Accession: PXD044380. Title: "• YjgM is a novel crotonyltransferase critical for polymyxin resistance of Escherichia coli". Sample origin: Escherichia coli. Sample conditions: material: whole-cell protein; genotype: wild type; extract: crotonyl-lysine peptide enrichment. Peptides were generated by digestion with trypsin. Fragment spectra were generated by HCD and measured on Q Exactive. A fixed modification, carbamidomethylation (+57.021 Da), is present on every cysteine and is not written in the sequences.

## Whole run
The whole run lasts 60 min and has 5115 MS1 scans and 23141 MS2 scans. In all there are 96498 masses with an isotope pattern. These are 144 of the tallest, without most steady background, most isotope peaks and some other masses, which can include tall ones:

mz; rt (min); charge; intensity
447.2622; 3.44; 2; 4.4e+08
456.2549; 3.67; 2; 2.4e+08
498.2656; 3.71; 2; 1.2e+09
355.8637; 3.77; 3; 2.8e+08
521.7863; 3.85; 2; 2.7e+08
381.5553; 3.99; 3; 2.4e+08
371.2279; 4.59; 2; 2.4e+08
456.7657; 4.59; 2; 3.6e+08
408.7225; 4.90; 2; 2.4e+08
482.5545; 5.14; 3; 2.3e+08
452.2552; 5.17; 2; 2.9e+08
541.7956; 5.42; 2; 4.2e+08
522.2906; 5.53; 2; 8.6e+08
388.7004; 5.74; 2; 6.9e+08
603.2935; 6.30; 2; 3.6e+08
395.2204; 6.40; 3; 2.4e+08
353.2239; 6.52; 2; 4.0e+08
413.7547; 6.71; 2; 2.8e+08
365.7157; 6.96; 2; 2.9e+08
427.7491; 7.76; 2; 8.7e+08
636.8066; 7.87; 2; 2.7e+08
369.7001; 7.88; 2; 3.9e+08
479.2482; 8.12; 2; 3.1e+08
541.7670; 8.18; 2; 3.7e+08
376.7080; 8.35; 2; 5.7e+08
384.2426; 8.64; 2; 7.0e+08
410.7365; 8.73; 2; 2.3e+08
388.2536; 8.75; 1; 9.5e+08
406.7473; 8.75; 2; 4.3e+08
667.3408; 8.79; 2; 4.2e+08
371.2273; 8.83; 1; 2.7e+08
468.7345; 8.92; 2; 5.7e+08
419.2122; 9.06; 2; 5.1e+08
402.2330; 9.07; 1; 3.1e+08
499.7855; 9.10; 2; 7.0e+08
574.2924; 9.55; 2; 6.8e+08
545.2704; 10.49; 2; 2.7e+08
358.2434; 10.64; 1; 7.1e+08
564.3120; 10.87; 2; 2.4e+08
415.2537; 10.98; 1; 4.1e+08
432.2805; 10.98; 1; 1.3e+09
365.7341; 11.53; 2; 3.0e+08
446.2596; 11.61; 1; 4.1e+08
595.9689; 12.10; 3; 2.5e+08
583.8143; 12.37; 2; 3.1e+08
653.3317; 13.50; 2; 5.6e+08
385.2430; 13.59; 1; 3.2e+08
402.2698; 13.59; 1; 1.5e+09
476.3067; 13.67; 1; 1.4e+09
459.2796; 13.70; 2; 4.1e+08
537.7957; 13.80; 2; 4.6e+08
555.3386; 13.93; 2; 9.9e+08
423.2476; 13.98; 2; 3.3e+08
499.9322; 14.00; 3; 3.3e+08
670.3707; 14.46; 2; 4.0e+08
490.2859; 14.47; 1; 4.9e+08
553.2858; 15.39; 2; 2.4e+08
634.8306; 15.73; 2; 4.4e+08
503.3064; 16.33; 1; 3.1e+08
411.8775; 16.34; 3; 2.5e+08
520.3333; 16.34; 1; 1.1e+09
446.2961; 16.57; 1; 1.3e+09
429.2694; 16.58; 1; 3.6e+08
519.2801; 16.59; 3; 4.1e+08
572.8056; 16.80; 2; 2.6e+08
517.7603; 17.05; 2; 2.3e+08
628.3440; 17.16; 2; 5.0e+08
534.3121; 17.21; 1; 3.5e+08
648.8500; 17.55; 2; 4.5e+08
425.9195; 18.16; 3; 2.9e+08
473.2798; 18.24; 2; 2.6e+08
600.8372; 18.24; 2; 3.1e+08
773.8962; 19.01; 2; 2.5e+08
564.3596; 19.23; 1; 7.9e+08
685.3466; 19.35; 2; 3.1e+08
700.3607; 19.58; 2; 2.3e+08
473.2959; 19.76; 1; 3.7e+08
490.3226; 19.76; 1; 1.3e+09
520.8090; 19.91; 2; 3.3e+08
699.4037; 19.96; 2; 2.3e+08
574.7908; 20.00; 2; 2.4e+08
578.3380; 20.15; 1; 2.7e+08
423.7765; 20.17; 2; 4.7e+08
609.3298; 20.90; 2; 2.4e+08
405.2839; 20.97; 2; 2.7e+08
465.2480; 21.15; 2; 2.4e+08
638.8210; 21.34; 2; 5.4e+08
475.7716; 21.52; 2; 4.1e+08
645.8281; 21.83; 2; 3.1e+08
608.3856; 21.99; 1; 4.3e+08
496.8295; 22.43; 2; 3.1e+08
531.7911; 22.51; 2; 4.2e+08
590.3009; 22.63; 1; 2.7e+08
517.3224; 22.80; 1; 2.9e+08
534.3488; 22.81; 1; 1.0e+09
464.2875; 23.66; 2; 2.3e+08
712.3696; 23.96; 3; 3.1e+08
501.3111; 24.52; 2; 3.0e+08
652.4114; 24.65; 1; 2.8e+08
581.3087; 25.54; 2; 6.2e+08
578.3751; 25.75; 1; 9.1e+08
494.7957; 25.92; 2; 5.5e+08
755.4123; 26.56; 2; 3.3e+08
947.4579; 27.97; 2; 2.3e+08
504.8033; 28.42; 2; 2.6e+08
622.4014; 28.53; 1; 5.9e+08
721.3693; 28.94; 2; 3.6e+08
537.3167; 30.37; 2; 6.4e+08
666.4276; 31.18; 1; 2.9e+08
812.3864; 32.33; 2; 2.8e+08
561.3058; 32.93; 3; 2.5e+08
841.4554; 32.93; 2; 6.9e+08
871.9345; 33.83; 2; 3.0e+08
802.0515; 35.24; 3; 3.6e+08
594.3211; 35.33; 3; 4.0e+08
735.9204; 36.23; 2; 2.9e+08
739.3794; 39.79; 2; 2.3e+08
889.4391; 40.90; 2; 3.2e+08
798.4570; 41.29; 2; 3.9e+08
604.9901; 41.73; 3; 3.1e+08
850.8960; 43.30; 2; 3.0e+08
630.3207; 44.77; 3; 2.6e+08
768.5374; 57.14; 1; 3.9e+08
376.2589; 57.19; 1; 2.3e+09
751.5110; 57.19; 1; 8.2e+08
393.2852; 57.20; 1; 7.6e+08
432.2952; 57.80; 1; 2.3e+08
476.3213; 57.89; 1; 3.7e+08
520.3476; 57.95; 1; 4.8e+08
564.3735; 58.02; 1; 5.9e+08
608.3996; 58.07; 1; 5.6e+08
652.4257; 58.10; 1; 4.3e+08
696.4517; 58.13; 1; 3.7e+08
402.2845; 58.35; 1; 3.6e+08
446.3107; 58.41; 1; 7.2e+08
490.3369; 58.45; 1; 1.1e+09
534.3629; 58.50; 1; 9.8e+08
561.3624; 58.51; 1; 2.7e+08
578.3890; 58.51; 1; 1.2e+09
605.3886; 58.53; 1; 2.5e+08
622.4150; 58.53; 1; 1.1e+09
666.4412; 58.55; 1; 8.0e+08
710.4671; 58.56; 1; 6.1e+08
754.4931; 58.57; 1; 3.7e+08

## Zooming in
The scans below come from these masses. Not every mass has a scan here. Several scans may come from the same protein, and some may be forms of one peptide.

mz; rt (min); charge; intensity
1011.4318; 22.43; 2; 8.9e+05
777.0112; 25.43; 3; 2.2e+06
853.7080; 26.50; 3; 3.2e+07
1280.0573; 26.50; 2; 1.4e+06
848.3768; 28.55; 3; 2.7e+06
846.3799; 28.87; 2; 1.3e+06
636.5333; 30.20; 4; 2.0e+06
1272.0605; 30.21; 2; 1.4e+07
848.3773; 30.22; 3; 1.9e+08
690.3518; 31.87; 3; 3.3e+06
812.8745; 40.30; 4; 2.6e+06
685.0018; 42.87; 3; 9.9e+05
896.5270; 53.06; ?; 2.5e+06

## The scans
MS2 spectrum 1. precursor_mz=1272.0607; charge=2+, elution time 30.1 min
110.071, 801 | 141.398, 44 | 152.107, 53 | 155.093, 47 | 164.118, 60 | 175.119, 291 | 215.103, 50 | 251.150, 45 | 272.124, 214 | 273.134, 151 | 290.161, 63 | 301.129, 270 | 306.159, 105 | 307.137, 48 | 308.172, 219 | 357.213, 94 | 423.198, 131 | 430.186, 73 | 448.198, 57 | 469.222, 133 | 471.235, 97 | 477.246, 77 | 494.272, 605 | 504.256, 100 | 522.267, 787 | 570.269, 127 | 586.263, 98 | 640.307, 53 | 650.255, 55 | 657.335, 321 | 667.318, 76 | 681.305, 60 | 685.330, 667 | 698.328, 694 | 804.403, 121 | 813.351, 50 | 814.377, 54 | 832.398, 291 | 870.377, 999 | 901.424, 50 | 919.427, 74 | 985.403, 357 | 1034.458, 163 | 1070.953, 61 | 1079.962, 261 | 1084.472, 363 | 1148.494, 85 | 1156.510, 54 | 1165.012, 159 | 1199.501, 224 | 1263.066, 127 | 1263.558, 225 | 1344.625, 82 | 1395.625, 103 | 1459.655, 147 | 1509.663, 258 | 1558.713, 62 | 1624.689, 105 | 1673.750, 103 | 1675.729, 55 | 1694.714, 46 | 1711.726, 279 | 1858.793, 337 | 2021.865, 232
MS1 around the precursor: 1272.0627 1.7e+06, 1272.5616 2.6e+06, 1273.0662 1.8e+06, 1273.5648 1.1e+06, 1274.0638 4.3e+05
Explained peaks:
mz,ion
110.07,immonium H
175.12,y1
215.10,b2
251.15,int. LH
272.12,b3
273.13,int. HY-CO
301.13,int. HY
306.16,y2
308.17,int. GLH
423.20,int. DGLH
448.20,int. HYF
469.22,y3
471.24,int. GLHY
494.27,a5
504.26,b5-H2O
522.27,b5
570.27,y4
657.34,a6
667.32,b6-H2O
681.31,y5-NH3
685.33,b6
698.33,y5
804.40,a7
813.35,y6
832.40,b7
870.38,y7
901.42,b8-H2O
919.43,b8
985.40,y8
1034.46,b9
1070.95,y17-H2O^2
1079.96,y17^2
1084.47,y9
1148.49,b10
1156.51,y19-NH3^2
1165.01,y19^2
1199.50,y10
1263.07,p-H2O^2
1263.56,p-NH3^2
1344.63,b11
1395.63,y11
1459.66,b12
1509.66,y12
1558.71,b13
1624.69,y13
1673.75,b14
1711.73,y14
1858.79,y15
2021.87,y16
Call: VDGLHYFSDNK(cr)DVDGDQTYMR - secure
Source protein: Outer membrane porin C (ompC, P06996)

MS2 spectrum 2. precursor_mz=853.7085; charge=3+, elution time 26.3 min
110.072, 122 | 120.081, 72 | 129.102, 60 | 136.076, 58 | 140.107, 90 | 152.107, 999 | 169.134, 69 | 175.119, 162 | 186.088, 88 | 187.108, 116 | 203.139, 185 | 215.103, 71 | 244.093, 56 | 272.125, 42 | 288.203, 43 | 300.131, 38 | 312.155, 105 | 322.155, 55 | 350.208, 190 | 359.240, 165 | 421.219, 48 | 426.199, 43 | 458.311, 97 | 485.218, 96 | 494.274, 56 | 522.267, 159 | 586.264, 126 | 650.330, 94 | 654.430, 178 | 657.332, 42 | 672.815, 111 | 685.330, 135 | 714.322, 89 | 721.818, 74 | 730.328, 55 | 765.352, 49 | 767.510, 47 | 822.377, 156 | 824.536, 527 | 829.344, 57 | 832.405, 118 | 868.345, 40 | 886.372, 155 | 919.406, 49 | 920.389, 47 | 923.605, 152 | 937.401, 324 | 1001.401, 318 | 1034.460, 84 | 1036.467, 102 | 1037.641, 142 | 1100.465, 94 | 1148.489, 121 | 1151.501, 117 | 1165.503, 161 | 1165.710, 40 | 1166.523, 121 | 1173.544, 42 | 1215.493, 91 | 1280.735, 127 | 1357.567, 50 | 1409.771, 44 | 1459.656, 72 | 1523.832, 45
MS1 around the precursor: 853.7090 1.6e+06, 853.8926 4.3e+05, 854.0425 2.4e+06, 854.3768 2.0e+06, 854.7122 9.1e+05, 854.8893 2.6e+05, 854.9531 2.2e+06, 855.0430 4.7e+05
Against scan 1, this peptide measures about 16.00 Da heavier. The peaks in common include scan 1's b2, b3, b5, b6, b7, b9, b12 and y1. Moved by the same mass: that scan's y2 to 322.16, y3 to 485.22, y4 to 586.26, y5 to 714.32, y6 to 829.34.
Explained peaks:
mz,ion
110.07,immonium H
120.08,immonium F
136.08,immonium Y
175.12,y1
187.11,a2
215.10,b2
272.13,b3
322.16,y2
421.22,y3-CH4SO
426.20,int. DNK(cr)
485.22,y3
494.27,a5
522.27,b5
586.26,y4
650.33,y5-CH4SO
657.33,a6
672.82,b11^2
685.33,b6
714.32,y5
721.82,b12-NH3^2
730.33,b12^2
765.35,y6-CH4SO
822.38,y7-CH4SO
829.34,y6
832.41,b7
886.37,y7
937.40,y8-CH4SO
1001.40,y8
1034.46,b9
1036.47,y9-CH4SO
1100.47,y9
1151.50,y10-CH4SO
1215.49,y10
1459.66,b12
Call: VDGLHYFSDNK(cr)DVDGDQTYM(ox)R - secure
Source protein: Outer membrane porin C (ompC, P06996)

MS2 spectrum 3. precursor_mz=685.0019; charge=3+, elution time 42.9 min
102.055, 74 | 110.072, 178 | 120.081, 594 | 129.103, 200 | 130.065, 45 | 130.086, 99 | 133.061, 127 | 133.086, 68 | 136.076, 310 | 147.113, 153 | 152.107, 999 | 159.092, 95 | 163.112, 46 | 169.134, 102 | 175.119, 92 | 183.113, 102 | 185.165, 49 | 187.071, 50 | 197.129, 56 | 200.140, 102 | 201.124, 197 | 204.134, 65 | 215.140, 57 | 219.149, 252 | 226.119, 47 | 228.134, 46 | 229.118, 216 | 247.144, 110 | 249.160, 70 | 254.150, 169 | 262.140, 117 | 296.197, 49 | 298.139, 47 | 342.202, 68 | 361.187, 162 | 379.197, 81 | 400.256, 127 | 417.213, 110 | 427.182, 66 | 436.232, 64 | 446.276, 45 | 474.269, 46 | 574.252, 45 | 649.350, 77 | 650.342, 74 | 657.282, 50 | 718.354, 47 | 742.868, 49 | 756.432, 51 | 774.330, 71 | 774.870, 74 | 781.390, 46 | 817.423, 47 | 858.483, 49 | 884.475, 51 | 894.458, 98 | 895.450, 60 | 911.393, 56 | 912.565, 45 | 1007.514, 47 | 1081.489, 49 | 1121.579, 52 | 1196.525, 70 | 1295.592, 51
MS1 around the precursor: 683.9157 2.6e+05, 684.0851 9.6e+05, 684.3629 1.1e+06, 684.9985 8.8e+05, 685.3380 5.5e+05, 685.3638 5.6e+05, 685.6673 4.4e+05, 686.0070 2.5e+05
Explained peaks:
mz,ion
110.07,immonium H
120.08,immonium F
129.10,y1-H2O
130.09,y1-NH3
136.08,immonium Y
147.11,y1
201.12,a2
229.12,b2
262.14,y2
342.20,b3
417.21,int. YGK(cr)
774.33,y6
774.87,y13^2
911.39,y7
1081.49,y9
1196.53,y10
1295.59,y11
Call: LDLYGK(cr)VDGLHYFSDDK - secure
Source protein: Outer membrane porin C (ompC, P06996) (or a close relative)

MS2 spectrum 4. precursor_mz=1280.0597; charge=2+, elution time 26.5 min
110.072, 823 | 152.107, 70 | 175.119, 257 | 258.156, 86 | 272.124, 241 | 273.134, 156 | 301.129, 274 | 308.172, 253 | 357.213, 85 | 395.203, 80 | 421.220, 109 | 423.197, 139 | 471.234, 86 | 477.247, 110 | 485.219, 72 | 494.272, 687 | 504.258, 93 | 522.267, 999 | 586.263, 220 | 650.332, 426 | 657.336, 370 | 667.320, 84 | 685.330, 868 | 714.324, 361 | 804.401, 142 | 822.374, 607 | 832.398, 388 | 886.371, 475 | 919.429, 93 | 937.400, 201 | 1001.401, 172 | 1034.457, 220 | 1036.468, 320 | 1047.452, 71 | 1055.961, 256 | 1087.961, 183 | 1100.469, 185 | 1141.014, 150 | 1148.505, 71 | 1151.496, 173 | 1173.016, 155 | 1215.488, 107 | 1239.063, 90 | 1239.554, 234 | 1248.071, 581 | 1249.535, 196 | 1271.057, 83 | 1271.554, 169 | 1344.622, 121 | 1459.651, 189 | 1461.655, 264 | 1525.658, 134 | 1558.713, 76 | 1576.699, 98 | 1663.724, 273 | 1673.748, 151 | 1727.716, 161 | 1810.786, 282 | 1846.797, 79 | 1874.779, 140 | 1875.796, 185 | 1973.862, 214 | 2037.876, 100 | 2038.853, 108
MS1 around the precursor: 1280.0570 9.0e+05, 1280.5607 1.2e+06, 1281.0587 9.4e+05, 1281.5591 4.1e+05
Same neutral mass as scan 2, in a different charge state and at about the same time. The peaks in common include scan 2's y1, y3, y4, y5, y7, y8, y9 and y10.
Explained peaks:
mz,ion
110.07,immonium H
175.12,y1
258.16,y2-CH4SO
272.12,b3
273.13,int. HY-CO
301.13,int. HY
308.17,int. GLH
421.22,y3-CH4SO
423.20,int. DGLH
471.23,int. GLHY
485.22,y3
494.27,a5
504.26,b5-H2O
522.27,b5
586.26,y4
657.34,a6
667.32,b6-H2O
685.33,b6
714.32,y5
804.40,a7
822.37,y7-CH4SO
832.40,b7
886.37,y7
919.43,b8
937.40,y8-CH4SO
1001.40,y8
1034.46,b9
1036.47,y9-CH4SO
1055.96,y17-CH4SO^2
1087.96,y17^2
1100.47,y9
1141.01,y19-CH4SO^2
1148.51,b10
1151.50,y10-CH4SO
1173.02,y19^2
1215.49,y10
1271.06,p-H2O^2
1271.55,p-NH3^2
1344.62,b11
1459.65,b12
1461.66,y12-CH4SO
1525.66,y12
1558.71,b13
1663.72,y14-CH4SO
1673.75,b14
1727.72,y14
1810.79,y15-CH4SO
1874.78,y15
1875.80,y15 iso1
1973.86,b17
Call: VDGLHYFSDNK(cr)DVDGDQTYM(ox)R - secure
Source protein: Outer membrane porin C (ompC, P06996)

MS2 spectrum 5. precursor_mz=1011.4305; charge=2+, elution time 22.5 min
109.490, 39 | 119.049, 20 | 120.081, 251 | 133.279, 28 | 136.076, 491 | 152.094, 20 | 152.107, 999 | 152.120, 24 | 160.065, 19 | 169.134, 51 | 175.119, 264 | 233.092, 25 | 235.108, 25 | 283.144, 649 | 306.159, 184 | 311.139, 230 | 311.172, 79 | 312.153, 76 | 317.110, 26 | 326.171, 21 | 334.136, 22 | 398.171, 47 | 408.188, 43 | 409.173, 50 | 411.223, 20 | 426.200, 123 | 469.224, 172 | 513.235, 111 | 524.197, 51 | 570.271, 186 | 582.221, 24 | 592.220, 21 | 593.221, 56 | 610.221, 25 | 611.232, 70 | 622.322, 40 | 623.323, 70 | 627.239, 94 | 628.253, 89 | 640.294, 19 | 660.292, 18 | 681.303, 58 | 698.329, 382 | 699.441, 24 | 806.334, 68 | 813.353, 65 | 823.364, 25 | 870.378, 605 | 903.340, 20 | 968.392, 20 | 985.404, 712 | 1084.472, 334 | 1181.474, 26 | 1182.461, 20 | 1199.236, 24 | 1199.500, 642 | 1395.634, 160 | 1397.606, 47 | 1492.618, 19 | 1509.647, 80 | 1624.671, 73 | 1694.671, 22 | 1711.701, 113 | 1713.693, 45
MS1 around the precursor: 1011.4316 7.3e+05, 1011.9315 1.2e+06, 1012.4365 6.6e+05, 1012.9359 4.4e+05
Compared with scan 1, the neutral mass is about 521.26 Da lighter. The peaks in common include scan 1's y3, y4, y5, y6, y7, y8, y9 and y10. Moved by the same mass: that scan's b7 to 311.14 (b2 here), b8 to 398.17 (b3 here), b10 to 627.24 (b5 here), b11 to 823.36 (b6 here).
Explained peaks:
mz,ion
120.08,immonium F
136.08,immonium Y
175.12,y1
235.11,int. FS
283.14,a2
306.16,y2
311.14,b2
311.17,int. NK(cr)
312.15,int. K(cr)D
317.11,int. SDN
398.17,b3
411.22,int. K(cr)DV
426.20,int. DNK(cr)
469.22,y3
570.27,y4
627.24,b5
681.30,y5-NH3
698.33,y5
806.33,b6-NH3
813.35,y6
823.36,b6
870.38,y7
985.40,y8
1084.47,y9
1199.50,y10
Call: YFSDNK(cr)DVDGDQTYMR - probable
Source protein: Outer membrane porin C (ompC, P06996)

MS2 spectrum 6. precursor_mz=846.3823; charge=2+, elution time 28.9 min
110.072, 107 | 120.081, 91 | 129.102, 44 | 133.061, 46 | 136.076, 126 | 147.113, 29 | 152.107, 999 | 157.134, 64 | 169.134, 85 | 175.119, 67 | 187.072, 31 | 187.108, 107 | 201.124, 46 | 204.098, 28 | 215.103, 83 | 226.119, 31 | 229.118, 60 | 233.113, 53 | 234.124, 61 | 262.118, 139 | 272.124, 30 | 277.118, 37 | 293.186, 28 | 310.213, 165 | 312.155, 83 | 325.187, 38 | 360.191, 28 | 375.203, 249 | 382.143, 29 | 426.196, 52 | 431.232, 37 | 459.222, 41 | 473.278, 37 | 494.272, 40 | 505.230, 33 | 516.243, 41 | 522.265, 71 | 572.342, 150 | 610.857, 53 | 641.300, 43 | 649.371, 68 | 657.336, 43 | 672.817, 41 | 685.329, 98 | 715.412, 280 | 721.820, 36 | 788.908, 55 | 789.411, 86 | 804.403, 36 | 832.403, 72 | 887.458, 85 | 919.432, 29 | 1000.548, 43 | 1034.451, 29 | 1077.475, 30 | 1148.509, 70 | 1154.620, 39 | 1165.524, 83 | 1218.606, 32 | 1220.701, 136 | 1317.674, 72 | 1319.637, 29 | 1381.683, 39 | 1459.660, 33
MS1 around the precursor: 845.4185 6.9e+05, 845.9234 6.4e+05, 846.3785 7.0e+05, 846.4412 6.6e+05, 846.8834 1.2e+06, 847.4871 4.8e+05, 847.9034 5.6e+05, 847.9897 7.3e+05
Relative to scan 1, the neutral mass is about 851.36 Da lighter. Shared peaks include that scan's b3, b5, b6, b7, b8, b9, b10 and b12. Shifted by that mass: scan 1's y9 to 233.11 (y2 here).
Explained peaks:
mz,ion
110.07,immonium H
120.08,immonium F
136.08,immonium Y
187.11,a2
215.10,b2
233.11,y2
272.12,b3
426.20,int. DNK(cr)
494.27,a5
522.27,b5
657.34,a6
672.82,b11^2
685.33,b6
721.82,b12-NH3^2
804.40,a7
832.40,b7
919.43,b8
1034.45,b9
1148.51,b10
1459.66,b12
Call: VDGLHYFSDNK(cr)DVD - probable
Source protein: Outer membrane porin C (ompC, P06996)

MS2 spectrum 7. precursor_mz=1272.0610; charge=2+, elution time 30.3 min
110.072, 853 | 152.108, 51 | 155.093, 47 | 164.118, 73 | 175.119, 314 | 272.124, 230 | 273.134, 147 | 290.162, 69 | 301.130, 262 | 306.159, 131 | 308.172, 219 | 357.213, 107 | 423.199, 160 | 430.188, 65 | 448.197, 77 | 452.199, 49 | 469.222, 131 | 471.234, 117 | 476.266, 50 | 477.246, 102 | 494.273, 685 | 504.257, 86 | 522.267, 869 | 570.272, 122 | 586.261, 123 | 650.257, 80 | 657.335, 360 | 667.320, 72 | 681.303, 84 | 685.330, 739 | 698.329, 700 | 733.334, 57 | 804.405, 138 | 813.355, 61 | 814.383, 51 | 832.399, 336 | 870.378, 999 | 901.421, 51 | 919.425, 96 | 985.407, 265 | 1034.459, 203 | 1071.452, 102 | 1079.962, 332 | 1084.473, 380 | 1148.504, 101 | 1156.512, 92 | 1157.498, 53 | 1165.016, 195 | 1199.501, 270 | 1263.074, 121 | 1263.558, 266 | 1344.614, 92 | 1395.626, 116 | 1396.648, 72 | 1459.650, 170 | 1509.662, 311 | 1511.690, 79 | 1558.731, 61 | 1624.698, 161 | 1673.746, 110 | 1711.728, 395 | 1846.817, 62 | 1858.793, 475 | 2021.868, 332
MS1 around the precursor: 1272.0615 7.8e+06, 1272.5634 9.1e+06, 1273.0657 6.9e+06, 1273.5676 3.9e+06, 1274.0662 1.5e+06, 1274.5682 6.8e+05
The same precursor as scan 1 and at about the same time. Shared peaks include that scan's y11, y12, y13, y14, y15, y16, y17^2 and y19^2.
Explained peaks:
mz,ion
110.07,immonium H
175.12,y1
272.12,b3
273.13,int. HY-CO
301.13,int. HY
306.16,y2
308.17,int. GLH
423.20,int. DGLH
448.20,int. HYF
452.20,y3-NH3
469.22,y3
471.23,int. GLHY
494.27,a5
504.26,b5-H2O
522.27,b5
570.27,y4
657.34,a6
667.32,b6-H2O
681.30,y5-NH3
685.33,b6
698.33,y5
804.41,a7
813.36,y6
814.38,b7-H2O
832.40,b7
870.38,y7
901.42,b8-H2O
919.43,b8
985.41,y8
1034.46,b9
1071.45,y17-NH3^2
1079.96,y17^2
1084.47,y9
1148.50,b10
1165.02,y19^2
1199.50,y10
1263.56,p-NH3^2
1344.61,b11
1395.63,y11
1459.65,b12
1509.66,y12
1558.73,b13
1624.70,y13
1673.75,b14
1711.73,y14
1858.79,y15
2021.87,y16
Call: VDGLHYFSDNK(cr)DVDGDQTYMR - secure
Source protein: Outer membrane porin C (ompC, P06996)

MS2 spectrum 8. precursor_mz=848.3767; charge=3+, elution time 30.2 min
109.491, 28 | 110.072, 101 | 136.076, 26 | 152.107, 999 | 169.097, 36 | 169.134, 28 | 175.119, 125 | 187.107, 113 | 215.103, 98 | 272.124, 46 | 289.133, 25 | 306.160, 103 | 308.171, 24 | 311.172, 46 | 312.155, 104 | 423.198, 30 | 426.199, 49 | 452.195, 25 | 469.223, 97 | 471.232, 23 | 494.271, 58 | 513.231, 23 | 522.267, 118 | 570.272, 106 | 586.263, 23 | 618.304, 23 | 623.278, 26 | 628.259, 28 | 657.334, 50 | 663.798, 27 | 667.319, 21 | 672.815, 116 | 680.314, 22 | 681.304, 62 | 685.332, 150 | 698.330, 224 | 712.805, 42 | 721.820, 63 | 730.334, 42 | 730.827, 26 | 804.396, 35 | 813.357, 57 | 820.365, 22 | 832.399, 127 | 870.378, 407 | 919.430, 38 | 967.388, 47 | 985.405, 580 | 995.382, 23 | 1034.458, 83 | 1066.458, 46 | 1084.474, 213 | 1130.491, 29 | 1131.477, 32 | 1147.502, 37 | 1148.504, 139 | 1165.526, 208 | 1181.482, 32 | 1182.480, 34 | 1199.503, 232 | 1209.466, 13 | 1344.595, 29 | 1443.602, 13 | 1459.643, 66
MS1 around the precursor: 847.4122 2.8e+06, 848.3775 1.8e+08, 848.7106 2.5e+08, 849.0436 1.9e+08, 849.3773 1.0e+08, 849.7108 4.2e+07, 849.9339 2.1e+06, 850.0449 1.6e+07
Same neutral mass as scan 7, at another charge and at about the same time. The peaks in common include that scan's y3, y4, y5, y6, y7, y8, y9 and y10.
Explained peaks:
mz,ion
110.07,immonium H
136.08,immonium Y
175.12,y1
187.11,a2
215.10,b2
272.12,b3
289.13,y2-NH3
306.16,y2
308.17,int. GLH
311.17,int. NK(cr)
312.16,int. K(cr)D
423.20,int. DGLH
426.20,int. DNK(cr)
452.20,y3-NH3
469.22,y3
471.23,int. GLHY
494.27,a5
513.23,int. SDNK(cr)
522.27,b5
570.27,y4
657.33,a6
667.32,b6-H2O
672.82,b11^2
680.31,y5-H2O
681.30,y5-NH3
685.33,b6
698.33,y5
721.82,b12-NH3^2
730.33,b12^2
813.36,y6
832.40,b7
870.38,y7
919.43,b8
967.39,y8-H2O
985.41,y8
1034.46,b9
1066.46,y9-H2O
1084.47,y9
1130.49,b10-H2O
1131.48,b10-NH3
1148.50,b10
1181.48,y10-H2O
1182.48,y10-NH3
1199.50,y10
1459.64,b12
Call: VDGLHYFSDNK(cr)DVDGDQTYMR - secure
Source protein: Outer membrane porin C (ompC, P06996)

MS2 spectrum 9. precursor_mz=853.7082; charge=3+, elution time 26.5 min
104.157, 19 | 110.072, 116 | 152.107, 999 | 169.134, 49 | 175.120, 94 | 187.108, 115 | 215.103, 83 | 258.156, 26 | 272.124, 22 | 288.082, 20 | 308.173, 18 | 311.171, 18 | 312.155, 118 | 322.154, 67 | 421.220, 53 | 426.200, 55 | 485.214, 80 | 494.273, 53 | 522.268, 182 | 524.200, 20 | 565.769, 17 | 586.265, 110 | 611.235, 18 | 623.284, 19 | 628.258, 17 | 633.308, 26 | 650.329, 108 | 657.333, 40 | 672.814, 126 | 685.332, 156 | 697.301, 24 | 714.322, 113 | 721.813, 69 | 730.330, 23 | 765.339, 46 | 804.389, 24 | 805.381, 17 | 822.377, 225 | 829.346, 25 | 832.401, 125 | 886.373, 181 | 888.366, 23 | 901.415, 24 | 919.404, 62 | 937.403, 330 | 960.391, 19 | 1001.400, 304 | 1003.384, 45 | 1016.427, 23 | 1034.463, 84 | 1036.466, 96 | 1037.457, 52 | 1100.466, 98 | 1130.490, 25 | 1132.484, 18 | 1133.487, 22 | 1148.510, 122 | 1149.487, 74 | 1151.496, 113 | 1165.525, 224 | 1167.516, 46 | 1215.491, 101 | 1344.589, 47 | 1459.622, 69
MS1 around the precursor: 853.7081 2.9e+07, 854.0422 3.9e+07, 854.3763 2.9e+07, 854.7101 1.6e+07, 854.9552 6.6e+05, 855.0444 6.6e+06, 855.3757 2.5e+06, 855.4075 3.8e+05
The same precursor as scan 2 and at about the same time. Recurring here: scan 2's y3, y4, y5, y6, y7, y8, y9 and y10.
Explained peaks:
mz,ion
110.07,immonium H
175.12,y1
187.11,a2
215.10,b2
258.16,y2-CH4SO
272.12,b3
288.08,int. DGD
308.17,int. GLH
311.17,int. NK(cr)
312.16,int. K(cr)D
322.15,y2
421.22,y3-CH4SO
426.20,int. DNK(cr)
485.21,y3
494.27,a5
522.27,b5
586.27,y4
650.33,y5-CH4SO
657.33,a6
672.81,b11^2
685.33,b6
697.30,y5-NH3
714.32,y5
721.81,b12-NH3^2
730.33,b12^2
822.38,y7-CH4SO
829.35,y6
832.40,b7
886.37,y7
901.42,b8-H2O
937.40,y8-CH4SO
1001.40,y8
1034.46,b9
1036.47,y9-CH4SO
1100.47,y9
1130.49,b10-H2O
1148.51,b10
1151.50,y10-CH4SO
1215.49,y10
Call: VDGLHYFSDNK(cr)DVDGDQTYM(ox)R - secure
Source protein: Outer membrane porin C (ompC, P06996)

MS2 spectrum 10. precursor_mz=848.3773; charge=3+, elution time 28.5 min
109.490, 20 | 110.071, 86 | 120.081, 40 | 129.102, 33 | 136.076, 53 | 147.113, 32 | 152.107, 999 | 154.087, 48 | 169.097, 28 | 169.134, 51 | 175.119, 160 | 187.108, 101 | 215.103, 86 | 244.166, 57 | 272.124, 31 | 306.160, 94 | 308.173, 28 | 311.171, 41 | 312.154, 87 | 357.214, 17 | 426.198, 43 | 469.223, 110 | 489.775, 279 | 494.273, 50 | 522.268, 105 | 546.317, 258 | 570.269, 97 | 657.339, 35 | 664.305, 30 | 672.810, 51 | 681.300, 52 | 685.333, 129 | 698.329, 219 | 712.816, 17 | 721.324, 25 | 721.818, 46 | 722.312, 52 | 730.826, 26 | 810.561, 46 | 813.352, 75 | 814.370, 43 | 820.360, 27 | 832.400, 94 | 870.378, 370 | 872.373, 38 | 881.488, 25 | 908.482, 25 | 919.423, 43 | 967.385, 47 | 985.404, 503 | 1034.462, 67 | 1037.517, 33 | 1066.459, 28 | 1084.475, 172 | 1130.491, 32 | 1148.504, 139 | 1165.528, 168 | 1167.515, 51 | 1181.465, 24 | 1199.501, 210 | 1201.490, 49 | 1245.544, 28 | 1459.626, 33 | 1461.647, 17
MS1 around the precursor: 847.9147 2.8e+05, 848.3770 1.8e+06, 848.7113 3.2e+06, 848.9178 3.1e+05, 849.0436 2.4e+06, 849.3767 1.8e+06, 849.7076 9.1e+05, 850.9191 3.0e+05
The same precursor as scan 8, but 2 min earlier. Shared peaks include scan 8's y3, y4, y5, y6, y7, y8, y9 and y10.
Explained peaks:
mz,ion
110.07,immonium H
120.08,immonium F
136.08,immonium Y
175.12,y1
187.11,a2
215.10,b2
272.12,b3
306.16,y2
308.17,int. GLH
311.17,int. NK(cr)
312.15,int. K(cr)D
426.20,int. DNK(cr)
469.22,y3
494.27,a5
522.27,b5
570.27,y4
657.34,a6
664.31,b11-NH3^2
672.81,b11^2
681.30,y5-NH3
685.33,b6
698.33,y5
721.32,b12-H2O^2
721.82,b12-NH3^2
813.35,y6
832.40,b7
870.38,y7
919.42,b8
967.39,y8-H2O
985.40,y8
1034.46,b9
1066.46,y9-H2O
1084.48,y9
1130.49,b10-H2O
1148.50,b10
1199.50,y10
Call: VDGLHYFSDNK(cr)DVDGDQTYMR - secure
Source protein: Outer membrane porin C (ompC, P06996)

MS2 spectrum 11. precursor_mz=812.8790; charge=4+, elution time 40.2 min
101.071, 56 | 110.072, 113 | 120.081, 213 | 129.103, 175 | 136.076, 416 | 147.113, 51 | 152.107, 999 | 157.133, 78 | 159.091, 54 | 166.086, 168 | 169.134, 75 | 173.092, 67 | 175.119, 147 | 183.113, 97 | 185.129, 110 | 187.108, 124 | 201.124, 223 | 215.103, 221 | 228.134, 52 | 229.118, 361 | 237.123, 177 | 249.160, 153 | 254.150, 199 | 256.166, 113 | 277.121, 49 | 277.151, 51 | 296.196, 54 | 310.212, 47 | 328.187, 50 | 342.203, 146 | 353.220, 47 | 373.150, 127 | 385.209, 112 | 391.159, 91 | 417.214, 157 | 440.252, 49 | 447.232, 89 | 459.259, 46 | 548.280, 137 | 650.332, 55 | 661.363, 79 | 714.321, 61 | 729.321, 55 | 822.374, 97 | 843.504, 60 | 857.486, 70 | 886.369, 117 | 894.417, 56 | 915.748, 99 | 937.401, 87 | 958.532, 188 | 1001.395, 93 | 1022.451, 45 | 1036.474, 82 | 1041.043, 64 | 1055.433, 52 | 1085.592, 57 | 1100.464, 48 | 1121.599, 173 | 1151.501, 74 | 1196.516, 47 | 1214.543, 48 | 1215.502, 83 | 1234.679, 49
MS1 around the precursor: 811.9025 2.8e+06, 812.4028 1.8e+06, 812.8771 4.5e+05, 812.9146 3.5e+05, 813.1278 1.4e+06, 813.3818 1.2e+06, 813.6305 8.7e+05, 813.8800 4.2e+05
Relative to scan 4, the neutral mass is about 689.38 Da heavier. Recurring here: scan 4's y1, y5, y7, y8, y9 and y10.
Explained peaks:
mz,ion
101.07,immonium Q
110.07,immonium H
120.08,immonium F
136.08,immonium Y
175.12,y1
201.12,a2
229.12,b2
342.20,b3
353.22,int. GK(cr)V
385.21,int. VDGL
417.21,int. YGK(cr)
650.33,y5-CH4SO
714.32,y5
729.32,y12^2
822.37,y7-CH4SO
857.49,b7
886.37,y7
937.40,y8-CH4SO
1001.40,y8
1036.47,y9-CH4SO
1100.46,y9
1151.50,y10-CH4SO
1196.52,y20^2
1215.50,y10
Call: LDLYGK(cr)VDGLHYFSDNKDVDGDQTYM(ox)R - probable
Source protein: Outer membrane porin C (ompC, P06996)

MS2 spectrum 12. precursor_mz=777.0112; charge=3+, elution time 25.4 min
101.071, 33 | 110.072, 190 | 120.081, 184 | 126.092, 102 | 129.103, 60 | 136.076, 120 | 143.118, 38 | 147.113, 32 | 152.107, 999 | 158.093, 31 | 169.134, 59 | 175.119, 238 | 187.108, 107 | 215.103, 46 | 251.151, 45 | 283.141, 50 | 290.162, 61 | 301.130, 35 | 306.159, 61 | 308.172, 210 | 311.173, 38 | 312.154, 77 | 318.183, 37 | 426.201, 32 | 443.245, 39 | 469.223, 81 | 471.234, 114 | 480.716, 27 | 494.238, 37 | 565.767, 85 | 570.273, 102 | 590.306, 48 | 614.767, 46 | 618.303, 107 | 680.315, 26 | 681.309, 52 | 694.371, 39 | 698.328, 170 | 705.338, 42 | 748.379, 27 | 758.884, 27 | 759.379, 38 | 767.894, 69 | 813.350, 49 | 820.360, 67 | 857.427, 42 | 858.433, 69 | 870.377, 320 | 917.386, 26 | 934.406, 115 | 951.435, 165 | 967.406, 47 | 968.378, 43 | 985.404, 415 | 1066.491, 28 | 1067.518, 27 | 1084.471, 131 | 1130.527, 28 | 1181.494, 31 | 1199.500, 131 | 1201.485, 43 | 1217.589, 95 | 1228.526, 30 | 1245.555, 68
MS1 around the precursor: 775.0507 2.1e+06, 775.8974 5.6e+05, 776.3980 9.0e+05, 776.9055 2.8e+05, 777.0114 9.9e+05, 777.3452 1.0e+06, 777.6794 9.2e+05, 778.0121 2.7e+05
Compared with scan 1, the neutral mass is about 214.10 Da lighter. Shared peaks include that scan's y3, y4, y5, y6, y7, y8, y9 and y10. Shifted by that mass: that scan's b5 to 308.17 (b3 here), b6 to 471.23 (b4 here), b7 to 618.30 (b5 here), b8 to 705.34 (b6 here), b9 to 820.36 (b7 here).
Explained peaks:
mz,ion
101.07,immonium Q
110.07,immonium H
120.08,immonium F
136.08,immonium Y
143.12,a2
158.09,y1-NH3
175.12,y1
187.11,int. DV-CO
215.10,int. DV
251.15,int. LH
290.16,b3-H2O
301.13,int. HY
306.16,y2
308.17,b3
311.17,int. NK(cr)
312.15,int. K(cr)D
426.20,int. DNK(cr)
469.22,y3
471.23,b4
565.77,b9^2
570.27,y4
590.31,a5
614.77,b10-NH3^2
618.30,b5
680.32,y5-H2O
681.31,y5-NH3
698.33,y5
705.34,b6
813.35,y6
820.36,b7
870.38,y7
917.39,b8-NH3
934.41,b8
968.38,y8-NH3
985.40,y8
1084.47,y9
1130.53,b9
1181.49,y10-H2O
1199.50,y10
1228.53,b10-NH3
1245.56,b10
Call: GLHYFSDNK(cr)DVDGDQTYMR - probable
Source protein: Outer membrane porin C (ompC, P06996)

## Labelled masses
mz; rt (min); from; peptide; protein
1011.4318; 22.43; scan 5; YFSDNK(cr)DVDGDQTYMR; ompC
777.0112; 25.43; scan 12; GLHYFSDNK(cr)DVDGDQTYMR; ompC
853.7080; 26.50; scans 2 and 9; VDGLHYFSDNK(cr)DVDGDQTYM(ox)R; ompC
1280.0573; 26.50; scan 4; VDGLHYFSDNK(cr)DVDGDQTYM(ox)R; ompC
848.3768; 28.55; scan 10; VDGLHYFSDNK(cr)DVDGDQTYMR; ompC
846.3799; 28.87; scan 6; VDGLHYFSDNK(cr)DVD; ompC
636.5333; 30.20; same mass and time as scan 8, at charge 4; VDGLHYFSDNK(cr)DVDGDQTYMR; ompC
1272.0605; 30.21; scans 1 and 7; VDGLHYFSDNK(cr)DVDGDQTYMR; ompC
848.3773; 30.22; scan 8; VDGLHYFSDNK(cr)DVDGDQTYMR; ompC
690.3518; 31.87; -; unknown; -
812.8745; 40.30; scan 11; LDLYGK(cr)VDGLHYFSDNKDVDGDQTYM(ox)R; ompC
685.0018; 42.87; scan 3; LDLYGK(cr)VDGLHYFSDDK; ompC (or a close relative)
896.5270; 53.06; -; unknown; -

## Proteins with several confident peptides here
- Scans 1, 2, 3, 4, 5, 6, 7, 8, 9, 10, 11 and 12: 6 peptides of Outer membrane porin C (ompC, P06996). These scans cover residues 32-58 of its 367 residues. 1 of the peptides could also come from a close relative.